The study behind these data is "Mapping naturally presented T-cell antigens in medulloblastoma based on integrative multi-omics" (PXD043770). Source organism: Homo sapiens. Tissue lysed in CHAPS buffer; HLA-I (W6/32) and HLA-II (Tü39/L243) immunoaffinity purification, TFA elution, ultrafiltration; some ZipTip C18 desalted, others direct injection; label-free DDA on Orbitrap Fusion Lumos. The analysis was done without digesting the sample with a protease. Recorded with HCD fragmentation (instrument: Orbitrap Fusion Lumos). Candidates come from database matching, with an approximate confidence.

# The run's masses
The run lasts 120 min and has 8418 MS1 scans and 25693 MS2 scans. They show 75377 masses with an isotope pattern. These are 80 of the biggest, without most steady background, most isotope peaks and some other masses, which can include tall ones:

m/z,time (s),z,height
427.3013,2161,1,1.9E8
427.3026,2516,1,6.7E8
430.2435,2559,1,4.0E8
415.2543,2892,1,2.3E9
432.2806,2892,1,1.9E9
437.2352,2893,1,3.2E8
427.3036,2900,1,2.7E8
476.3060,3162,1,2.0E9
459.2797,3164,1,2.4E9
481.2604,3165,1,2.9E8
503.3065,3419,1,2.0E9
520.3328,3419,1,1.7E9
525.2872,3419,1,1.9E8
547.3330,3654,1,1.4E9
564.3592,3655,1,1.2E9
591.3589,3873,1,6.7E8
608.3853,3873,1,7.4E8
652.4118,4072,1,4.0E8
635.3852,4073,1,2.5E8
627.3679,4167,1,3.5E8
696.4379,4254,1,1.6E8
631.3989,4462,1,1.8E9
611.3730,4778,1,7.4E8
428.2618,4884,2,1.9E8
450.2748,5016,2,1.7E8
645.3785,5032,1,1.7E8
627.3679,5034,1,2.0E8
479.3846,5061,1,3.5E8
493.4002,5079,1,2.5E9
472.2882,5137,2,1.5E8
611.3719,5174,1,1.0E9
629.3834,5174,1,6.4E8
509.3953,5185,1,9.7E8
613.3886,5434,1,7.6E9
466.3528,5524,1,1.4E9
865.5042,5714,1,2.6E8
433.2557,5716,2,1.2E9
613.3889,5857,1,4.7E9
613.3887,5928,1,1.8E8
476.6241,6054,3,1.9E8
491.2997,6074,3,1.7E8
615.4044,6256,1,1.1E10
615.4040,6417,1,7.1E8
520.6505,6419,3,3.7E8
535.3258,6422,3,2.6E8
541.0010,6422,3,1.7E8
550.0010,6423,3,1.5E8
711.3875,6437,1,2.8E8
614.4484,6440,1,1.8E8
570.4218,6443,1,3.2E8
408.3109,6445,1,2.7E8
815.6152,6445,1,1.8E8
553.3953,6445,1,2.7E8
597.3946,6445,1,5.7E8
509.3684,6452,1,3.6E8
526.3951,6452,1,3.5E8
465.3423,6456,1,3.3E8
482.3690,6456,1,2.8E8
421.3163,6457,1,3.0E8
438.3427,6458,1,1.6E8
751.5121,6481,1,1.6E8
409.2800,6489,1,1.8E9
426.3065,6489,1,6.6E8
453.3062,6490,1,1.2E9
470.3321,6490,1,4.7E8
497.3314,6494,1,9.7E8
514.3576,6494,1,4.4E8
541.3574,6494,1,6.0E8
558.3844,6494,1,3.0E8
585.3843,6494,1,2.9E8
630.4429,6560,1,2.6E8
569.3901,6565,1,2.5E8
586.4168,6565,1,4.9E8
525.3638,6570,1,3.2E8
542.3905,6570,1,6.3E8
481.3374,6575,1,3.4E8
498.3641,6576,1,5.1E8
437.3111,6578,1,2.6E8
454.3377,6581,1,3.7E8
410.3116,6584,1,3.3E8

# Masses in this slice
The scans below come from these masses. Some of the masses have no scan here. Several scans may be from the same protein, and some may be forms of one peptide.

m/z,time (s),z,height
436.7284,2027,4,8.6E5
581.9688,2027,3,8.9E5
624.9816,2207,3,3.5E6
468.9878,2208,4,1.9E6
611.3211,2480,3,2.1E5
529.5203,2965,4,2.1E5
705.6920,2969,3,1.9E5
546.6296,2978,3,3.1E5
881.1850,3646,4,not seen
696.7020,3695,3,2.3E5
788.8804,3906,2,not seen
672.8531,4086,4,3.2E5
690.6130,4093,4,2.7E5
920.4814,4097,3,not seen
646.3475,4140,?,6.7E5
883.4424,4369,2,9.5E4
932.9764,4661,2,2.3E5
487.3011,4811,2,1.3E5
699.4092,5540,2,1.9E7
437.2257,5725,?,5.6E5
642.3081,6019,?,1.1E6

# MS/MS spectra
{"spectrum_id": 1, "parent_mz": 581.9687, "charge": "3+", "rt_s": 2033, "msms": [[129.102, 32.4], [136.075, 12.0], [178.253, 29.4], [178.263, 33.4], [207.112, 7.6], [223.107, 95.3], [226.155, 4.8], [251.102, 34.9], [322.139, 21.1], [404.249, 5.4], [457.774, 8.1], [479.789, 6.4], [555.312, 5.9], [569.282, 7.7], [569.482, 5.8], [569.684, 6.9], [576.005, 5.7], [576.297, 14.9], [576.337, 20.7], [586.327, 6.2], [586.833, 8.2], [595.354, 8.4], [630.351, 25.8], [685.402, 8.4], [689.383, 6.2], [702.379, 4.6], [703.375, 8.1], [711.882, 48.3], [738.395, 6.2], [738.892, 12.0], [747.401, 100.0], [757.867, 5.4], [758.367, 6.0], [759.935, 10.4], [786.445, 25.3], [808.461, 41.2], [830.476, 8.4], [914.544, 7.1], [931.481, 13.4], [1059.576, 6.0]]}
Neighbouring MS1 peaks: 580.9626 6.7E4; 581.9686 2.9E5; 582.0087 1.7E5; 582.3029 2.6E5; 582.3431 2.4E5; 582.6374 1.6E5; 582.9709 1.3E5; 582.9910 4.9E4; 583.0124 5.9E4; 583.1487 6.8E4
Marked peaks: 129.102 = y1-H2O, 136.075 = imm Y, 223.107 = a2, 251.102 = b2, 322.139 = b3, 404.249 = y3, 576.297 = y5, 586.833 = y10^2, 630.351 = y11^2, 689.383 = y6, 703.375 = y12-NH3^2, 711.882 = y12^2, 738.395 = y13-H2O^2, 738.892 = y13-NH3^2, 747.401 = y13^2, 931.481 = y8, 1059.576 = y9
Best hit: SYAYSLKNQIGDKEK
Assignment confidence: almost certain
Protein: Endoplasmic reticulum chaperone BiP (HSPA5, P11021)
Another precursor seems to contribute: KPTLDFKKTVSRPVQ (3+, m/z 582.01): 226.155 = b2, 555.312 = b5, 586.327 = y5, 685.402 = y6, 702.379 = b6, 786.445 = y7, 830.476 = b7, 914.544 = y8

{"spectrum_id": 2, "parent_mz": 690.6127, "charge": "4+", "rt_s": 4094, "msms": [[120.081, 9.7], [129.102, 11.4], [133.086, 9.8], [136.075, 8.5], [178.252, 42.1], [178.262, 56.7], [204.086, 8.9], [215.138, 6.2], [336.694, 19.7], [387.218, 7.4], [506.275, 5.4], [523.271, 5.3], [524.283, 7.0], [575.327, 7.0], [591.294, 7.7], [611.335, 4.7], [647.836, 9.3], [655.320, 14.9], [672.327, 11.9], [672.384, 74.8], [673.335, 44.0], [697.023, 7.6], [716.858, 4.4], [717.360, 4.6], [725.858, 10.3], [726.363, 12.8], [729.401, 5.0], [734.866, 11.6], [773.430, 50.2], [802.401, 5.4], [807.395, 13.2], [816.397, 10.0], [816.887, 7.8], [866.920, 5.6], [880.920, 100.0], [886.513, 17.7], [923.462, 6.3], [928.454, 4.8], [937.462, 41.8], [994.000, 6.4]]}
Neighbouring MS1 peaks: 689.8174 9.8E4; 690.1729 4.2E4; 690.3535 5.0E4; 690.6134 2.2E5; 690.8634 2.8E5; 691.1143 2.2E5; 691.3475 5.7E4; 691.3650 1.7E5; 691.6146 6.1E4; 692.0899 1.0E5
Marked peaks: 120.081 = imm F, 136.075 = imm Y, 215.138 = y2-H2O, 336.694 = y5^2, 387.218 = y6^2, 575.327 = y4, 591.294 = b11^2, 647.836 = b12^2, 672.384 = y5, 725.858 = b14-H2O^2, 726.363 = b14-H2O^2+i, 734.866 = b14^2, 773.430 = y6, 807.395 = b15-H2O^2, 816.397 = b15^2, 880.920 = b16^2, 886.513 = y7, 928.454 = b17-H2O^2, 937.462 = b17^2, 994.000 = b18^2
Best hit: AARPGFQQTSHLSSYEIITPWRLT
Assignment confidence: highly likely
Protein: Disintegrin and metalloproteinase domain-containing protein 9 (ADAM9, Q13443)

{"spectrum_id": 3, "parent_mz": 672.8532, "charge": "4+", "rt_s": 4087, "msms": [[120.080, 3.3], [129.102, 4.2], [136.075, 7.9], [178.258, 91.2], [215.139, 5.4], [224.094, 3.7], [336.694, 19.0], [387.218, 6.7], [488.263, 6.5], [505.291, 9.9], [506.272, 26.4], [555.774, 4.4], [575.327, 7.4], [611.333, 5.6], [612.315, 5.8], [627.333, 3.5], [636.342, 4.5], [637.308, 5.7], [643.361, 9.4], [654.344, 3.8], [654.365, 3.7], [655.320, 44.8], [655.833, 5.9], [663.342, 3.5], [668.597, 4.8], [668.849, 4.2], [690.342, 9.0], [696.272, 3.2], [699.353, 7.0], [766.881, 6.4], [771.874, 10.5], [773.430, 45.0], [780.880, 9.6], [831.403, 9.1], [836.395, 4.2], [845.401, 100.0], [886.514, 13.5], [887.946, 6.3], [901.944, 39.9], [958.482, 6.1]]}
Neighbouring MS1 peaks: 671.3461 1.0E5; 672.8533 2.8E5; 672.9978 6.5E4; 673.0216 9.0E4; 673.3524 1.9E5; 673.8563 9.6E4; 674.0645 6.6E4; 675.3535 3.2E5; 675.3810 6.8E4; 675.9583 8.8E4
Relative to scan 2, the neutral mass is about 71.04 Da lighter. Shared peaks include scan 2's y4, y5^2, y6, y6^2 and y7. Moved by the same mass, divided by the ion's charge: scan 2's b11^2 to 555.774 (b10^2 here), b12^2 to 612.315 (b11^2 here), b14^2 to 699.353 (b13^2 here), b15^2 to 780.880 (b14^2 here), b16^2 to 845.401 (b15^2 here).
Marked peaks: 120.080 = imm F, 136.075 = imm Y, 215.139 = y2-H2O, 336.694 = y5^2, 387.218 = y6^2, 555.774 = b10^2, 575.327 = y4, 612.315 = b11^2, 654.365 = y5-H2O, 655.833 = b12^2, 668.597 = parent-NH3^4, 668.849 = parent-NH3^4+i, 690.342 = b13-H2O^2, 699.353 = b13^2, 771.874 = b14-H2O^2, 773.430 = y6, 780.880 = b14^2, 836.395 = b15-H2O^2, 845.401 = b15^2, 886.514 = y7, 901.944 = b16^2, 958.482 = b17^2
Best hit: ARPGFQQTSHLSSYEIITPWRLT
Assignment confidence: highly likely
Protein: Disintegrin and metalloproteinase domain-containing protein 9 (ADAM9, Q13443)

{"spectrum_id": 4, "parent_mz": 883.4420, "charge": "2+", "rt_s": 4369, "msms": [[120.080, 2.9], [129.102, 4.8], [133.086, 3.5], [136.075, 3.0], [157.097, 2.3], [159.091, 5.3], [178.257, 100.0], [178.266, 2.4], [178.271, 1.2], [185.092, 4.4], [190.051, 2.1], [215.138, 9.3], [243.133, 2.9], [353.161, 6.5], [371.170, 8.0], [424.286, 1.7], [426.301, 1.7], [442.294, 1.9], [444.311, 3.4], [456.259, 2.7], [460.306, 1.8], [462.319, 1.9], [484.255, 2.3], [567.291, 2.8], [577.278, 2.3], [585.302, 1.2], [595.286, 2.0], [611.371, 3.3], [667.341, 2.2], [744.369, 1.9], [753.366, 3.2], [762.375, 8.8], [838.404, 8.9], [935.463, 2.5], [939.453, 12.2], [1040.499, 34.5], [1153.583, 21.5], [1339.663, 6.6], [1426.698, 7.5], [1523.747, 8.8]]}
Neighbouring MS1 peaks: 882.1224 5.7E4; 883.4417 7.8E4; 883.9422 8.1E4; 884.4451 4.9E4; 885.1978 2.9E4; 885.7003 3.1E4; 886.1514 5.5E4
Marked peaks: 136.075 = imm Y, 157.097 = PS-CO internal, 159.091 = imm W, 185.092 = PS internal, 215.138 = a2, 243.133 = b2, 353.161 = PSW-H2O internal, 371.170 = PSW internal, 484.255 = LPSW internal, 585.302 = PSWLT internal, 595.286 = b5-H2O, 667.341 = y5, 753.366 = y13-H2O^2, 762.375 = y13^2, 838.404 = y7, 939.453 = y8, 1040.499 = y9, 1153.583 = y10, 1339.663 = y11, 1426.698 = y12, 1523.747 = y13
Best hit: ELPSWLTTGNYRIES
Assignment confidence: almost certain
Protein: Ganglioside GM2 activator (GM2A, P17900)

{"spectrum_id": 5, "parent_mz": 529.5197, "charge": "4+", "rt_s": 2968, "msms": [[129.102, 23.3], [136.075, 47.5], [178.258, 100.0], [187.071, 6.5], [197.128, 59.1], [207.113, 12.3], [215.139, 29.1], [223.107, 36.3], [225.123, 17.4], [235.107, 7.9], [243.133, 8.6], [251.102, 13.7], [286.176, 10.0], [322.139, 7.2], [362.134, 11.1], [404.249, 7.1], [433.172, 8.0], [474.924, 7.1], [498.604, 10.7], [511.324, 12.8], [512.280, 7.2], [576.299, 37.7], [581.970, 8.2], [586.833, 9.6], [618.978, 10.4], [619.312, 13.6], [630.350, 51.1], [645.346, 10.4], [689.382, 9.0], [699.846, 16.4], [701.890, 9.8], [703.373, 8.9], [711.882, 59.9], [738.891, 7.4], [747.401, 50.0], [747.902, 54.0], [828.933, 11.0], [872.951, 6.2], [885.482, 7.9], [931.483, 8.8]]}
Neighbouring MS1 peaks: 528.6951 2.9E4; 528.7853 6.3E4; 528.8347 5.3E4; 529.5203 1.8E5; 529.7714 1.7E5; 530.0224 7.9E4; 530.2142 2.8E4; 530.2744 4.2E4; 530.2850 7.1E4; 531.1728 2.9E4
Compared with scan 1, this peptide measures about 371.17 Da heavier. The peaks in common include that scan's y3, y5, y6, y8, y10^2, y11^2, y12^2 and y13^2.
Marked peaks: 129.102 = y1-H2O, 136.075 = imm Y, 207.113 = YA-CO internal, 215.139 = a2, 223.107 = SY-CO internal, 225.123 = b2-H2O, 235.107 = YA internal, 243.133 = b2, 251.102 = SY internal, 322.139 = SYA internal, 404.249 = y3, 474.924 = y12^3, 498.604 = y13^3, 576.299 = y5, 581.970 = y15^3, 586.833 = y10^2, 630.350 = y11^2, 689.382 = y6, 703.373 = y12-NH3^2, 711.882 = y12^2, 738.891 = y13-NH3^2, 747.401 = y13^2, 747.902 = y13^2+i, 828.933 = y14^2, 931.483 = y8
Best hit: ELESYAYSLKNQIGDKEK
Assignment confidence: almost certain
Protein: Endoplasmic reticulum chaperone BiP (HSPA5, P11021)

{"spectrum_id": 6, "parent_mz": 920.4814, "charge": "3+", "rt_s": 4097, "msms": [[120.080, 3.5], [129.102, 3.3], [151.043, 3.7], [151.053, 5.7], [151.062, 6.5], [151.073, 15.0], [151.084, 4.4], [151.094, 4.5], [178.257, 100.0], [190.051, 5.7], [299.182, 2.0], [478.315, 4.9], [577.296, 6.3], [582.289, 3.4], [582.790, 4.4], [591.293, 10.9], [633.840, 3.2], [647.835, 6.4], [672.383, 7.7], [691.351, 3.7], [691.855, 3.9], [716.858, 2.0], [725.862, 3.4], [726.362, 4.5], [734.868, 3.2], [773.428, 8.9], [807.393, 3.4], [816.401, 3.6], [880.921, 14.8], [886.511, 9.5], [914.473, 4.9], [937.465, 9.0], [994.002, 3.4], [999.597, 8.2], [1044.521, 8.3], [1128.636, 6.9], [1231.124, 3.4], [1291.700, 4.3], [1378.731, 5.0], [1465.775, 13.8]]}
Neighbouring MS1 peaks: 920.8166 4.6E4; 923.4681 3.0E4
The same neutral mass as scan 2, at another charge and at about the same time. Recurring here: that scan's b14^2, b15^2, b16^2, b17^2, b18^2, y5, y6 and y7.
Marked peaks: 120.080 = imm F, 299.182 = b3, 582.289 = b11-H2O^2, 582.790 = b11-H2O^2+i, 591.293 = b11^2, 647.835 = b12^2, 672.383 = y5, 691.351 = b13^2, 691.855 = b13^2+i, 725.862 = b14-H2O^2, 726.362 = b14-H2O^2+i, 734.868 = b14^2, 773.428 = y6, 807.393 = b15-H2O^2, 816.401 = b15^2, 880.921 = b16^2, 886.511 = y7, 914.473 = parent-H2O^3, 937.465 = b17^2, 994.002 = b18^2, 999.597 = y8, 1044.521 = b10, 1128.636 = y9, 1231.124 = y21^2, 1291.700 = y10, 1378.731 = y11, 1465.775 = y12
Best hit: AARPGFQQTSHLSSYEIITPWRLT
Assignment confidence: highly likely
Protein: Disintegrin and metalloproteinase domain-containing protein 9 (ADAM9, Q13443)

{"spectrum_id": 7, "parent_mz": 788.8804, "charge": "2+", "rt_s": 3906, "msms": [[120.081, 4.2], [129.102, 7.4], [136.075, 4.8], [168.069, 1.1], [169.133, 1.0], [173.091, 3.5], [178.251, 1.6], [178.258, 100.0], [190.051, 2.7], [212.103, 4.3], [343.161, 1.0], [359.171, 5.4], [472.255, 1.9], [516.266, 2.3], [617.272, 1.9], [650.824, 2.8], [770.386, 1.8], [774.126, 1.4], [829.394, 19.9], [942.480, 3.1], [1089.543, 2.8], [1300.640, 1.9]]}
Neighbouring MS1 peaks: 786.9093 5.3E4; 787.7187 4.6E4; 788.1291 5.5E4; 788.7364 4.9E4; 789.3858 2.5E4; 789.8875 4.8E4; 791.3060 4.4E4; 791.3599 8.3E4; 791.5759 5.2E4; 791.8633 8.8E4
Marked peaks: 120.081 = imm F, 359.171 = FPN internal, 472.255 = PNFI internal, 516.266 = y4, 617.272 = b5-H2O, 650.824 = y11^2, 829.394 = y7, 942.480 = y8, 1089.543 = y9, 1300.640 = y11
Best hit: EFPNFIPTDGRHF
Assignment confidence: highly likely
Protein: Contactin-2 (CNTN2, Q02246)

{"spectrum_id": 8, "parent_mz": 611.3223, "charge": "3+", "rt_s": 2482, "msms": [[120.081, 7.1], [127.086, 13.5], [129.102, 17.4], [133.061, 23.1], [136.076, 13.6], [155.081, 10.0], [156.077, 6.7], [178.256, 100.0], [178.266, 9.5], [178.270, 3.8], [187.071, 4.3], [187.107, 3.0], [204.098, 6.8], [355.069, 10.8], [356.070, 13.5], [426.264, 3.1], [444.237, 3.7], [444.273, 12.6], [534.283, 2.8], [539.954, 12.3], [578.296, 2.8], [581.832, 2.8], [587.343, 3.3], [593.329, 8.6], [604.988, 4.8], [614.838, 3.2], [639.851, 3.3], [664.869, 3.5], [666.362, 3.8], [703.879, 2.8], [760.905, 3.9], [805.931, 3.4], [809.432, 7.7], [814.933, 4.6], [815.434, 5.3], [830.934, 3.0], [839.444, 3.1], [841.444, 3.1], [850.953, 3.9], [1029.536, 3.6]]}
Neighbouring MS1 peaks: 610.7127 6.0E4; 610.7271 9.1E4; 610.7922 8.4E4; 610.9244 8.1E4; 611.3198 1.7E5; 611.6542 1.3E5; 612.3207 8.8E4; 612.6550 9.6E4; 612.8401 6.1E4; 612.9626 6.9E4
Marked peaks: 127.086 = a2, 133.061 = y1, 136.076 = imm Y, 155.081 = b2, 187.071 = y2-NH3, 204.098 = y2, 578.296 = b7-NH3, 614.838 = b13^2, 805.931 = b17-H2O^2, 814.933 = b17^2, 815.434 = b17^2+i, 830.934 = y17-NH3^2, 839.444 = y17^2, 841.444 = b18-H2O^2, 1029.536 = b11
Best hit: GPPGTGKSYLAKAVATEAN
Assignment confidence: highly likely
Protein: Vacuolar protein sorting-associated protein 4A (VPS4A, Q9UN37) (or a close relative)

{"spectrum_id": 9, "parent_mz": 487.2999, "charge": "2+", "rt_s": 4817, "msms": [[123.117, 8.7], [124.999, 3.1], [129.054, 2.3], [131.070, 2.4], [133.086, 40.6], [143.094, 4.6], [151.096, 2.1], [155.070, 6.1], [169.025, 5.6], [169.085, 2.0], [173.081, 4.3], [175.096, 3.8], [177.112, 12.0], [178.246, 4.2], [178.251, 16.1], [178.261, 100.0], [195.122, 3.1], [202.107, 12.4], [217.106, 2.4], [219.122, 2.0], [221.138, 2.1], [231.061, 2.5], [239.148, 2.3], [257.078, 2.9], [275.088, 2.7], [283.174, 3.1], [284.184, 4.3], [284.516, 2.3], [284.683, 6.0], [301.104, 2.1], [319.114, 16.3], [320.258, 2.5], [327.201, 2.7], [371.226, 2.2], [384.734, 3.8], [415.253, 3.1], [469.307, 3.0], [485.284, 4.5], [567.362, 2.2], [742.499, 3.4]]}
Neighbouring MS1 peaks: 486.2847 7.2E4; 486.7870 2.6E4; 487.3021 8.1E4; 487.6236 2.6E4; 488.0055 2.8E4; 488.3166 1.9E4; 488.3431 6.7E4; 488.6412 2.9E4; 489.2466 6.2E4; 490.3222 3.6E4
Marked peaks: none
Best hit: unknown

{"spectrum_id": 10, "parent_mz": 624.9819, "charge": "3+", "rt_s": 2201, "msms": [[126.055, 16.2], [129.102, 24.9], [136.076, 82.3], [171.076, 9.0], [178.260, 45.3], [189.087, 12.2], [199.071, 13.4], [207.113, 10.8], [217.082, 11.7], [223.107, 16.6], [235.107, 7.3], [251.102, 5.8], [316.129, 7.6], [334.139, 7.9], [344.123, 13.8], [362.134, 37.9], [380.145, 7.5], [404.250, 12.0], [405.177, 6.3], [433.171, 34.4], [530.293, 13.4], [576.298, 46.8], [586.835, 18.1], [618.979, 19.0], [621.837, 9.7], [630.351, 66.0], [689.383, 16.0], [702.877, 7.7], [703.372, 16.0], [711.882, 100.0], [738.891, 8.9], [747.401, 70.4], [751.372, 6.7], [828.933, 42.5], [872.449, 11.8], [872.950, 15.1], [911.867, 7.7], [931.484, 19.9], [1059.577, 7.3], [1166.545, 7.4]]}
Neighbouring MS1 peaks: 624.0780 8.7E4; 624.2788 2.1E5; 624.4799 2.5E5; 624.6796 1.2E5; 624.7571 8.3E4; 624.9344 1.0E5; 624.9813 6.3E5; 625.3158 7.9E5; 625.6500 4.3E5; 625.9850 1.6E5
Relative to scan 1, this peptide measures about 129.04 Da heavier. Recurring here: scan 1's y5, y6, y8, y9, y10^2, y11^2, y12^2 and y13^2. Moved by the same mass: that scan's b2 to 380.145 (b3 here).
Marked peaks: 129.102 = y1-H2O, 136.076 = imm Y, 189.087 = a2, 199.071 = b2-H2O, 207.113 = YA-CO internal, 217.082 = b2, 223.107 = SY-CO internal, 235.107 = YA internal, 251.102 = SY internal, 362.134 = b3-H2O, 380.145 = b3, 404.250 = y3, 433.171 = b4-H2O, 530.293 = y9^2, 576.298 = y5, 586.835 = y10^2, 618.979 = parent-H2O^3, 621.837 = y11-NH3^2, 630.351 = y11^2, 689.383 = y6, 702.877 = y12-H2O^2, 703.372 = y12-NH3^2, 711.882 = y12^2, 738.891 = y13-NH3^2, 747.401 = y13^2, 828.933 = y14^2, 872.449 = y15^2, 872.950 = y15^2+i, 931.484 = y8, 1059.577 = y9, 1166.545 = b10-H2O
Best hit: ESYAYSLKNQIGDKEK
Assignment confidence: almost certain
Protein: Endoplasmic reticulum chaperone BiP (HSPA5, P11021)

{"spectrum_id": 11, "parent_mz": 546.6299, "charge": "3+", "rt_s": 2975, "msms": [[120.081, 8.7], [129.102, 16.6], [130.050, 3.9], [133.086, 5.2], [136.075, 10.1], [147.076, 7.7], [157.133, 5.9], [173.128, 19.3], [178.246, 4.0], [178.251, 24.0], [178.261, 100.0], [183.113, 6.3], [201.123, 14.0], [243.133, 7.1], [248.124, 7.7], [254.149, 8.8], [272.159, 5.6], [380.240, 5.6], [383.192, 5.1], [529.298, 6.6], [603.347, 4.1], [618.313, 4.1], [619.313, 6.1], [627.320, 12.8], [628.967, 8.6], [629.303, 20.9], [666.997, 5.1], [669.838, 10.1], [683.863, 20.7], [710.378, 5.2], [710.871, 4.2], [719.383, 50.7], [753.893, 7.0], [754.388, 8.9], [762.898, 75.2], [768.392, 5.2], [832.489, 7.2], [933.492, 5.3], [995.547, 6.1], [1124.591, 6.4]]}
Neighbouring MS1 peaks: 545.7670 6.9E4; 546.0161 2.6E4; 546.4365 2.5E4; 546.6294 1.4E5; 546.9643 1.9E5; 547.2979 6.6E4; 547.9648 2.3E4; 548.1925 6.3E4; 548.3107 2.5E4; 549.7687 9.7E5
Marked peaks: 130.050 = y1-NH3, 136.075 = imm Y, 147.076 = y1, 173.128 = a2, 183.113 = b2-H2O, 201.123 = b2, 243.133 = LE internal, 248.124 = y2, 254.149 = b3-H2O, 272.159 = b3, 603.347 = y5, 618.313 = y10-H2O^2, 627.320 = y10^2, 683.863 = y11^2, 710.378 = y12-H2O^2, 710.871 = y12-NH3^2, 719.383 = y12^2, 753.893 = y13-H2O^2, 754.388 = y13-NH3^2, 762.898 = y13^2, 832.489 = y7, 995.547 = y8, 1124.591 = y9
Best hit: LSALEEYTKKLNTQ
Assignment confidence: almost certain
Protein: Apolipoprotein A-I (APOA1, P02647)

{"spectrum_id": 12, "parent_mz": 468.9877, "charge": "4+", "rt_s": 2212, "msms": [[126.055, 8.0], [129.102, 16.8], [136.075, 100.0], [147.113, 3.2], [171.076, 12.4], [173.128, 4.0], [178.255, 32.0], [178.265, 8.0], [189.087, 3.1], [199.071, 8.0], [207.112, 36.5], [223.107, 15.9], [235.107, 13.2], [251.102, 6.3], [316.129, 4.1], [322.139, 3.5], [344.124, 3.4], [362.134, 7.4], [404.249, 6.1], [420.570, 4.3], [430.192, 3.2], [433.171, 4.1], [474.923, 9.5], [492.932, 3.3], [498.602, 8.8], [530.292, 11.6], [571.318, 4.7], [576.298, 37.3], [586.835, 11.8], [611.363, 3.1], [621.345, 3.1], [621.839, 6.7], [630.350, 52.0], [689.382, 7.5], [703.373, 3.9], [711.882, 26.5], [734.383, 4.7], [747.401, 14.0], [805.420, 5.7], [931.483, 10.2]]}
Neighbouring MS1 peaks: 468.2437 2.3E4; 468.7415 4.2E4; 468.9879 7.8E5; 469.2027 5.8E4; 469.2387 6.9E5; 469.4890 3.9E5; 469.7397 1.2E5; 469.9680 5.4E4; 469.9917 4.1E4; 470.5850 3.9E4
Same neutral mass as scan 10, in a different charge state and at about the same time. The peaks in common include that scan's y5, y6, y8, y9^2, y10^2, y11^2, y12^2 and y13^2.
Marked peaks: 129.102 = y1-H2O, 136.075 = imm Y, 147.113 = y1, 189.087 = a2, 199.071 = b2-H2O, 207.112 = YA-CO internal, 223.107 = SY-CO internal, 235.107 = YA internal, 251.102 = SY internal, 322.139 = SYA internal, 362.134 = b3-H2O, 404.249 = y3, 420.570 = y11^3, 430.192 = GDKE internal, 433.171 = b4-H2O, 474.923 = y12^3, 498.602 = y13^3, 530.292 = y9^2, 576.298 = y5, 586.835 = y10^2, 621.345 = y11-H2O^2, 621.839 = y11-NH3^2, 630.350 = y11^2, 689.382 = y6, 703.373 = y12-NH3^2, 711.882 = y12^2, 747.401 = y13^2, 931.483 = y8
Best hit: ESYAYSLKNQIGDKEK
Assignment confidence: almost certain
Protein: Endoplasmic reticulum chaperone BiP (HSPA5, P11021)

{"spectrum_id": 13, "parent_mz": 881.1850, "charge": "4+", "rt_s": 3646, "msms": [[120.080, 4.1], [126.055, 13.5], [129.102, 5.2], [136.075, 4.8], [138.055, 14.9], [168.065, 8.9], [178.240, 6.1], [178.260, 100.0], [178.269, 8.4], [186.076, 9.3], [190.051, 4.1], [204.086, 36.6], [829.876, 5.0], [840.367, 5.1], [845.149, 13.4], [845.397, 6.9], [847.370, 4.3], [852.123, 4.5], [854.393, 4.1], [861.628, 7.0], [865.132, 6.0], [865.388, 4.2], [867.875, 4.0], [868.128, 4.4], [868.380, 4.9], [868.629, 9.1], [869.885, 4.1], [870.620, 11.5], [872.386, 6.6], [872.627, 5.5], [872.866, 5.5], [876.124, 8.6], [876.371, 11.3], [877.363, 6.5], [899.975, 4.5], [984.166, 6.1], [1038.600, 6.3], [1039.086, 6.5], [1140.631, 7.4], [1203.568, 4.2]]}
Marked peaks: none
Best hit: unassigned

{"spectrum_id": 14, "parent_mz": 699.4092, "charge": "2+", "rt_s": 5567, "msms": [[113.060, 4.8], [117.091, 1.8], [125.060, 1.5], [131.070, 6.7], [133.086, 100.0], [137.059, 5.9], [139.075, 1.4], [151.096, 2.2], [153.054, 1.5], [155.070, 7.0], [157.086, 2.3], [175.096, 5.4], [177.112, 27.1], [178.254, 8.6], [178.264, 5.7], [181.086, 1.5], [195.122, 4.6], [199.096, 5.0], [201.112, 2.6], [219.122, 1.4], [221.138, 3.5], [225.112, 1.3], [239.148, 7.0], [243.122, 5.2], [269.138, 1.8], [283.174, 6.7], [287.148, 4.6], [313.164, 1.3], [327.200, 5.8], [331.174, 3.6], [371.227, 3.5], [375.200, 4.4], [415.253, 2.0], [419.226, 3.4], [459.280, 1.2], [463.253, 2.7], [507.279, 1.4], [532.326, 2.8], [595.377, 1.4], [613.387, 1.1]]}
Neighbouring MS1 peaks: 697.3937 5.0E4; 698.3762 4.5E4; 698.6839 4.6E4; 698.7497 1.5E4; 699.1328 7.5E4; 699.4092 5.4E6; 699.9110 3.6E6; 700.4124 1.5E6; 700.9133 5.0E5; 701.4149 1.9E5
Marked peaks: none
Best hit: unidentified

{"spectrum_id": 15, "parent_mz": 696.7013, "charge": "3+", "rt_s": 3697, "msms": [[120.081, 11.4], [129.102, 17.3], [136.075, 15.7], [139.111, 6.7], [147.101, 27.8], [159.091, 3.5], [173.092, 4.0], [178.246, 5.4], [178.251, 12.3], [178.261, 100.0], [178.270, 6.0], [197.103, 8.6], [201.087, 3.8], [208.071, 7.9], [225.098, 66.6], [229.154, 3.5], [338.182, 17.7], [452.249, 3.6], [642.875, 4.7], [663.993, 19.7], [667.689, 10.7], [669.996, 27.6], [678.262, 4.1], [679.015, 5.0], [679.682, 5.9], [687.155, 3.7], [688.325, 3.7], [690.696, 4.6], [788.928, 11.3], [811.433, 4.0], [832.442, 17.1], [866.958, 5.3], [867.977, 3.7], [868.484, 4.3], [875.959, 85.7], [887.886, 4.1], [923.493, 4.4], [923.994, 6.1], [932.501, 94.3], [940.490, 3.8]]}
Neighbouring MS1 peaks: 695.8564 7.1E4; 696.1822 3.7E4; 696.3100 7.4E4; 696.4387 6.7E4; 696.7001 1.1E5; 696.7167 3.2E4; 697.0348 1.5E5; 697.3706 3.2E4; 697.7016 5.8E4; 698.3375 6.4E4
Marked peaks: 136.075 = imm Y, 159.091 = imm W, 197.103 = a2, 225.098 = b2, 338.182 = b3, 642.875 = y10^2, 667.689 = y16^3, 690.696 = parent-H2O^3, 788.928 = y12^2, 832.442 = y13^2, 866.958 = y14-H2O^2, 875.959 = y14^2, 923.493 = y15-H2O^2, 923.994 = y15-NH3^2, 932.501 = y15^2, 940.490 = y7-NH3
Best hit: SHLSSYEIITPWRLTRE
Assignment confidence: highly likely
Protein: Disintegrin and metalloproteinase domain-containing protein 9 (ADAM9, Q13443)

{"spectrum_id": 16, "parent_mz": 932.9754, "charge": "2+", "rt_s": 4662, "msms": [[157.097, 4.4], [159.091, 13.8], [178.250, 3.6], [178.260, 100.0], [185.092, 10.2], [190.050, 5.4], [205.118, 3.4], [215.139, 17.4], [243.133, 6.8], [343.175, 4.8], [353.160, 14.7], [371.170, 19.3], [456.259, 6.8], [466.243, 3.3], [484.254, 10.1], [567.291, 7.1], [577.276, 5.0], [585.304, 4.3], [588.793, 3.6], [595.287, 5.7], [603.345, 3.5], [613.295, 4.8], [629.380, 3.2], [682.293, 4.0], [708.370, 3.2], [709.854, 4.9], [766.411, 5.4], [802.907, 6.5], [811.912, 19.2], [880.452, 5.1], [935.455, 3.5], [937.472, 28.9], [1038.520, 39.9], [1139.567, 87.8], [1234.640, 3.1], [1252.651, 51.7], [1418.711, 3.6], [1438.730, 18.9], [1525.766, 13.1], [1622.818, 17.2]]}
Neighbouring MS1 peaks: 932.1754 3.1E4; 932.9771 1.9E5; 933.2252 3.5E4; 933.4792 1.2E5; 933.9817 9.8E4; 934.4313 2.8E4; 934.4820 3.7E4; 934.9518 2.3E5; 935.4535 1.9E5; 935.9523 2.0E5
Compared with scan 4, this peptide measures about 99.07 Da heavier. Recurring here: scan 4's b2. Shifted by that mass: that scan's y5 to 766.411 (y6 here), y7 to 937.472 (y8 here), y8 to 1038.520 (y9 here), y9 to 1139.567 (y10 here), y10 to 1252.651 (y11 here).
Marked peaks: 157.097 = PS-CO internal, 159.091 = imm W, 185.092 = PS internal, 205.118 = y2, 215.139 = a2, 243.133 = b2, 353.160 = PSW-H2O internal, 371.170 = PSW internal, 484.254 = LPSW internal, 585.304 = a5, 595.287 = b5-H2O, 603.345 = y5, 613.295 = b5, 708.370 = b6-H2O, 709.854 = b12^2, 766.411 = y6, 802.907 = y14-H2O^2, 811.912 = y14^2, 880.452 = y7, 937.472 = y8, 1038.520 = y9, 1139.567 = y10, 1234.640 = y11-H2O, 1252.651 = y11, 1418.711 = b12, 1438.730 = y12, 1525.766 = y13, 1622.818 = y14
Best hit: ELPSWLTTGNYRIESV
Assignment confidence: almost certain
Protein: Ganglioside GM2 activator (GM2A, P17900)

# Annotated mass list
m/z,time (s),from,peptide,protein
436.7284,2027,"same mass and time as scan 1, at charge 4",SYAYSLKNQIGDKEK,HSPA5
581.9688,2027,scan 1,SYAYSLKNQIGDKEK,HSPA5
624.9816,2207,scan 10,ESYAYSLKNQIGDKEK,HSPA5
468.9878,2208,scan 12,ESYAYSLKNQIGDKEK,HSPA5
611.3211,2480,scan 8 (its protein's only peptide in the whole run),GPPGTGKSYLAKAVATEAN,VPS4A (or a close relative) (rests on one peptide)
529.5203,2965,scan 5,ELESYAYSLKNQIGDKEK,HSPA5
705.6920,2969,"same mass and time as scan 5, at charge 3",ELESYAYSLKNQIGDKEK,HSPA5
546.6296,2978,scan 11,LSALEEYTKKLNTQ,APOA1
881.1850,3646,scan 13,unlabelled,-
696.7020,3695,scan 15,SHLSSYEIITPWRLTRE,ADAM9
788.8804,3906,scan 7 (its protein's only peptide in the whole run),EFPNFIPTDGRHF,CNTN2 (rests on one peptide)
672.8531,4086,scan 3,ARPGFQQTSHLSSYEIITPWRLT,ADAM9
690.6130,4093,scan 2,AARPGFQQTSHLSSYEIITPWRLT,ADAM9
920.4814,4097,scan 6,AARPGFQQTSHLSSYEIITPWRLT,ADAM9
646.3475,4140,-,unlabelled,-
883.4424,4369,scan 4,ELPSWLTTGNYRIES,GM2A
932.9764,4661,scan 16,ELPSWLTTGNYRIESV,GM2A
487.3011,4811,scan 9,unlabelled,-
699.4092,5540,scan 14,"probably a PEG-type polymer or detergent, in a series 44.026 Da apart in neutral mass",-
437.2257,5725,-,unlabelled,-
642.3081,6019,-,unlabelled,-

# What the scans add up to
- Scans 1, 5, 10 and 12: 3 peptides of Endoplasmic reticulum chaperone BiP (HSPA5, P11021). These scans cover residues 564-581 of its 654 residues.
- Scans 2, 3, 6 and 15: 3 peptides of Disintegrin and metalloproteinase domain-containing protein 9 (ADAM9, Q13443). These scans cover residues 29-54 of its 819 residues.
- Scans 4 and 16: 2 peptides of Ganglioside GM2 activator (GM2A, P17900). These scans cover residues 158-173 of its 193 residues.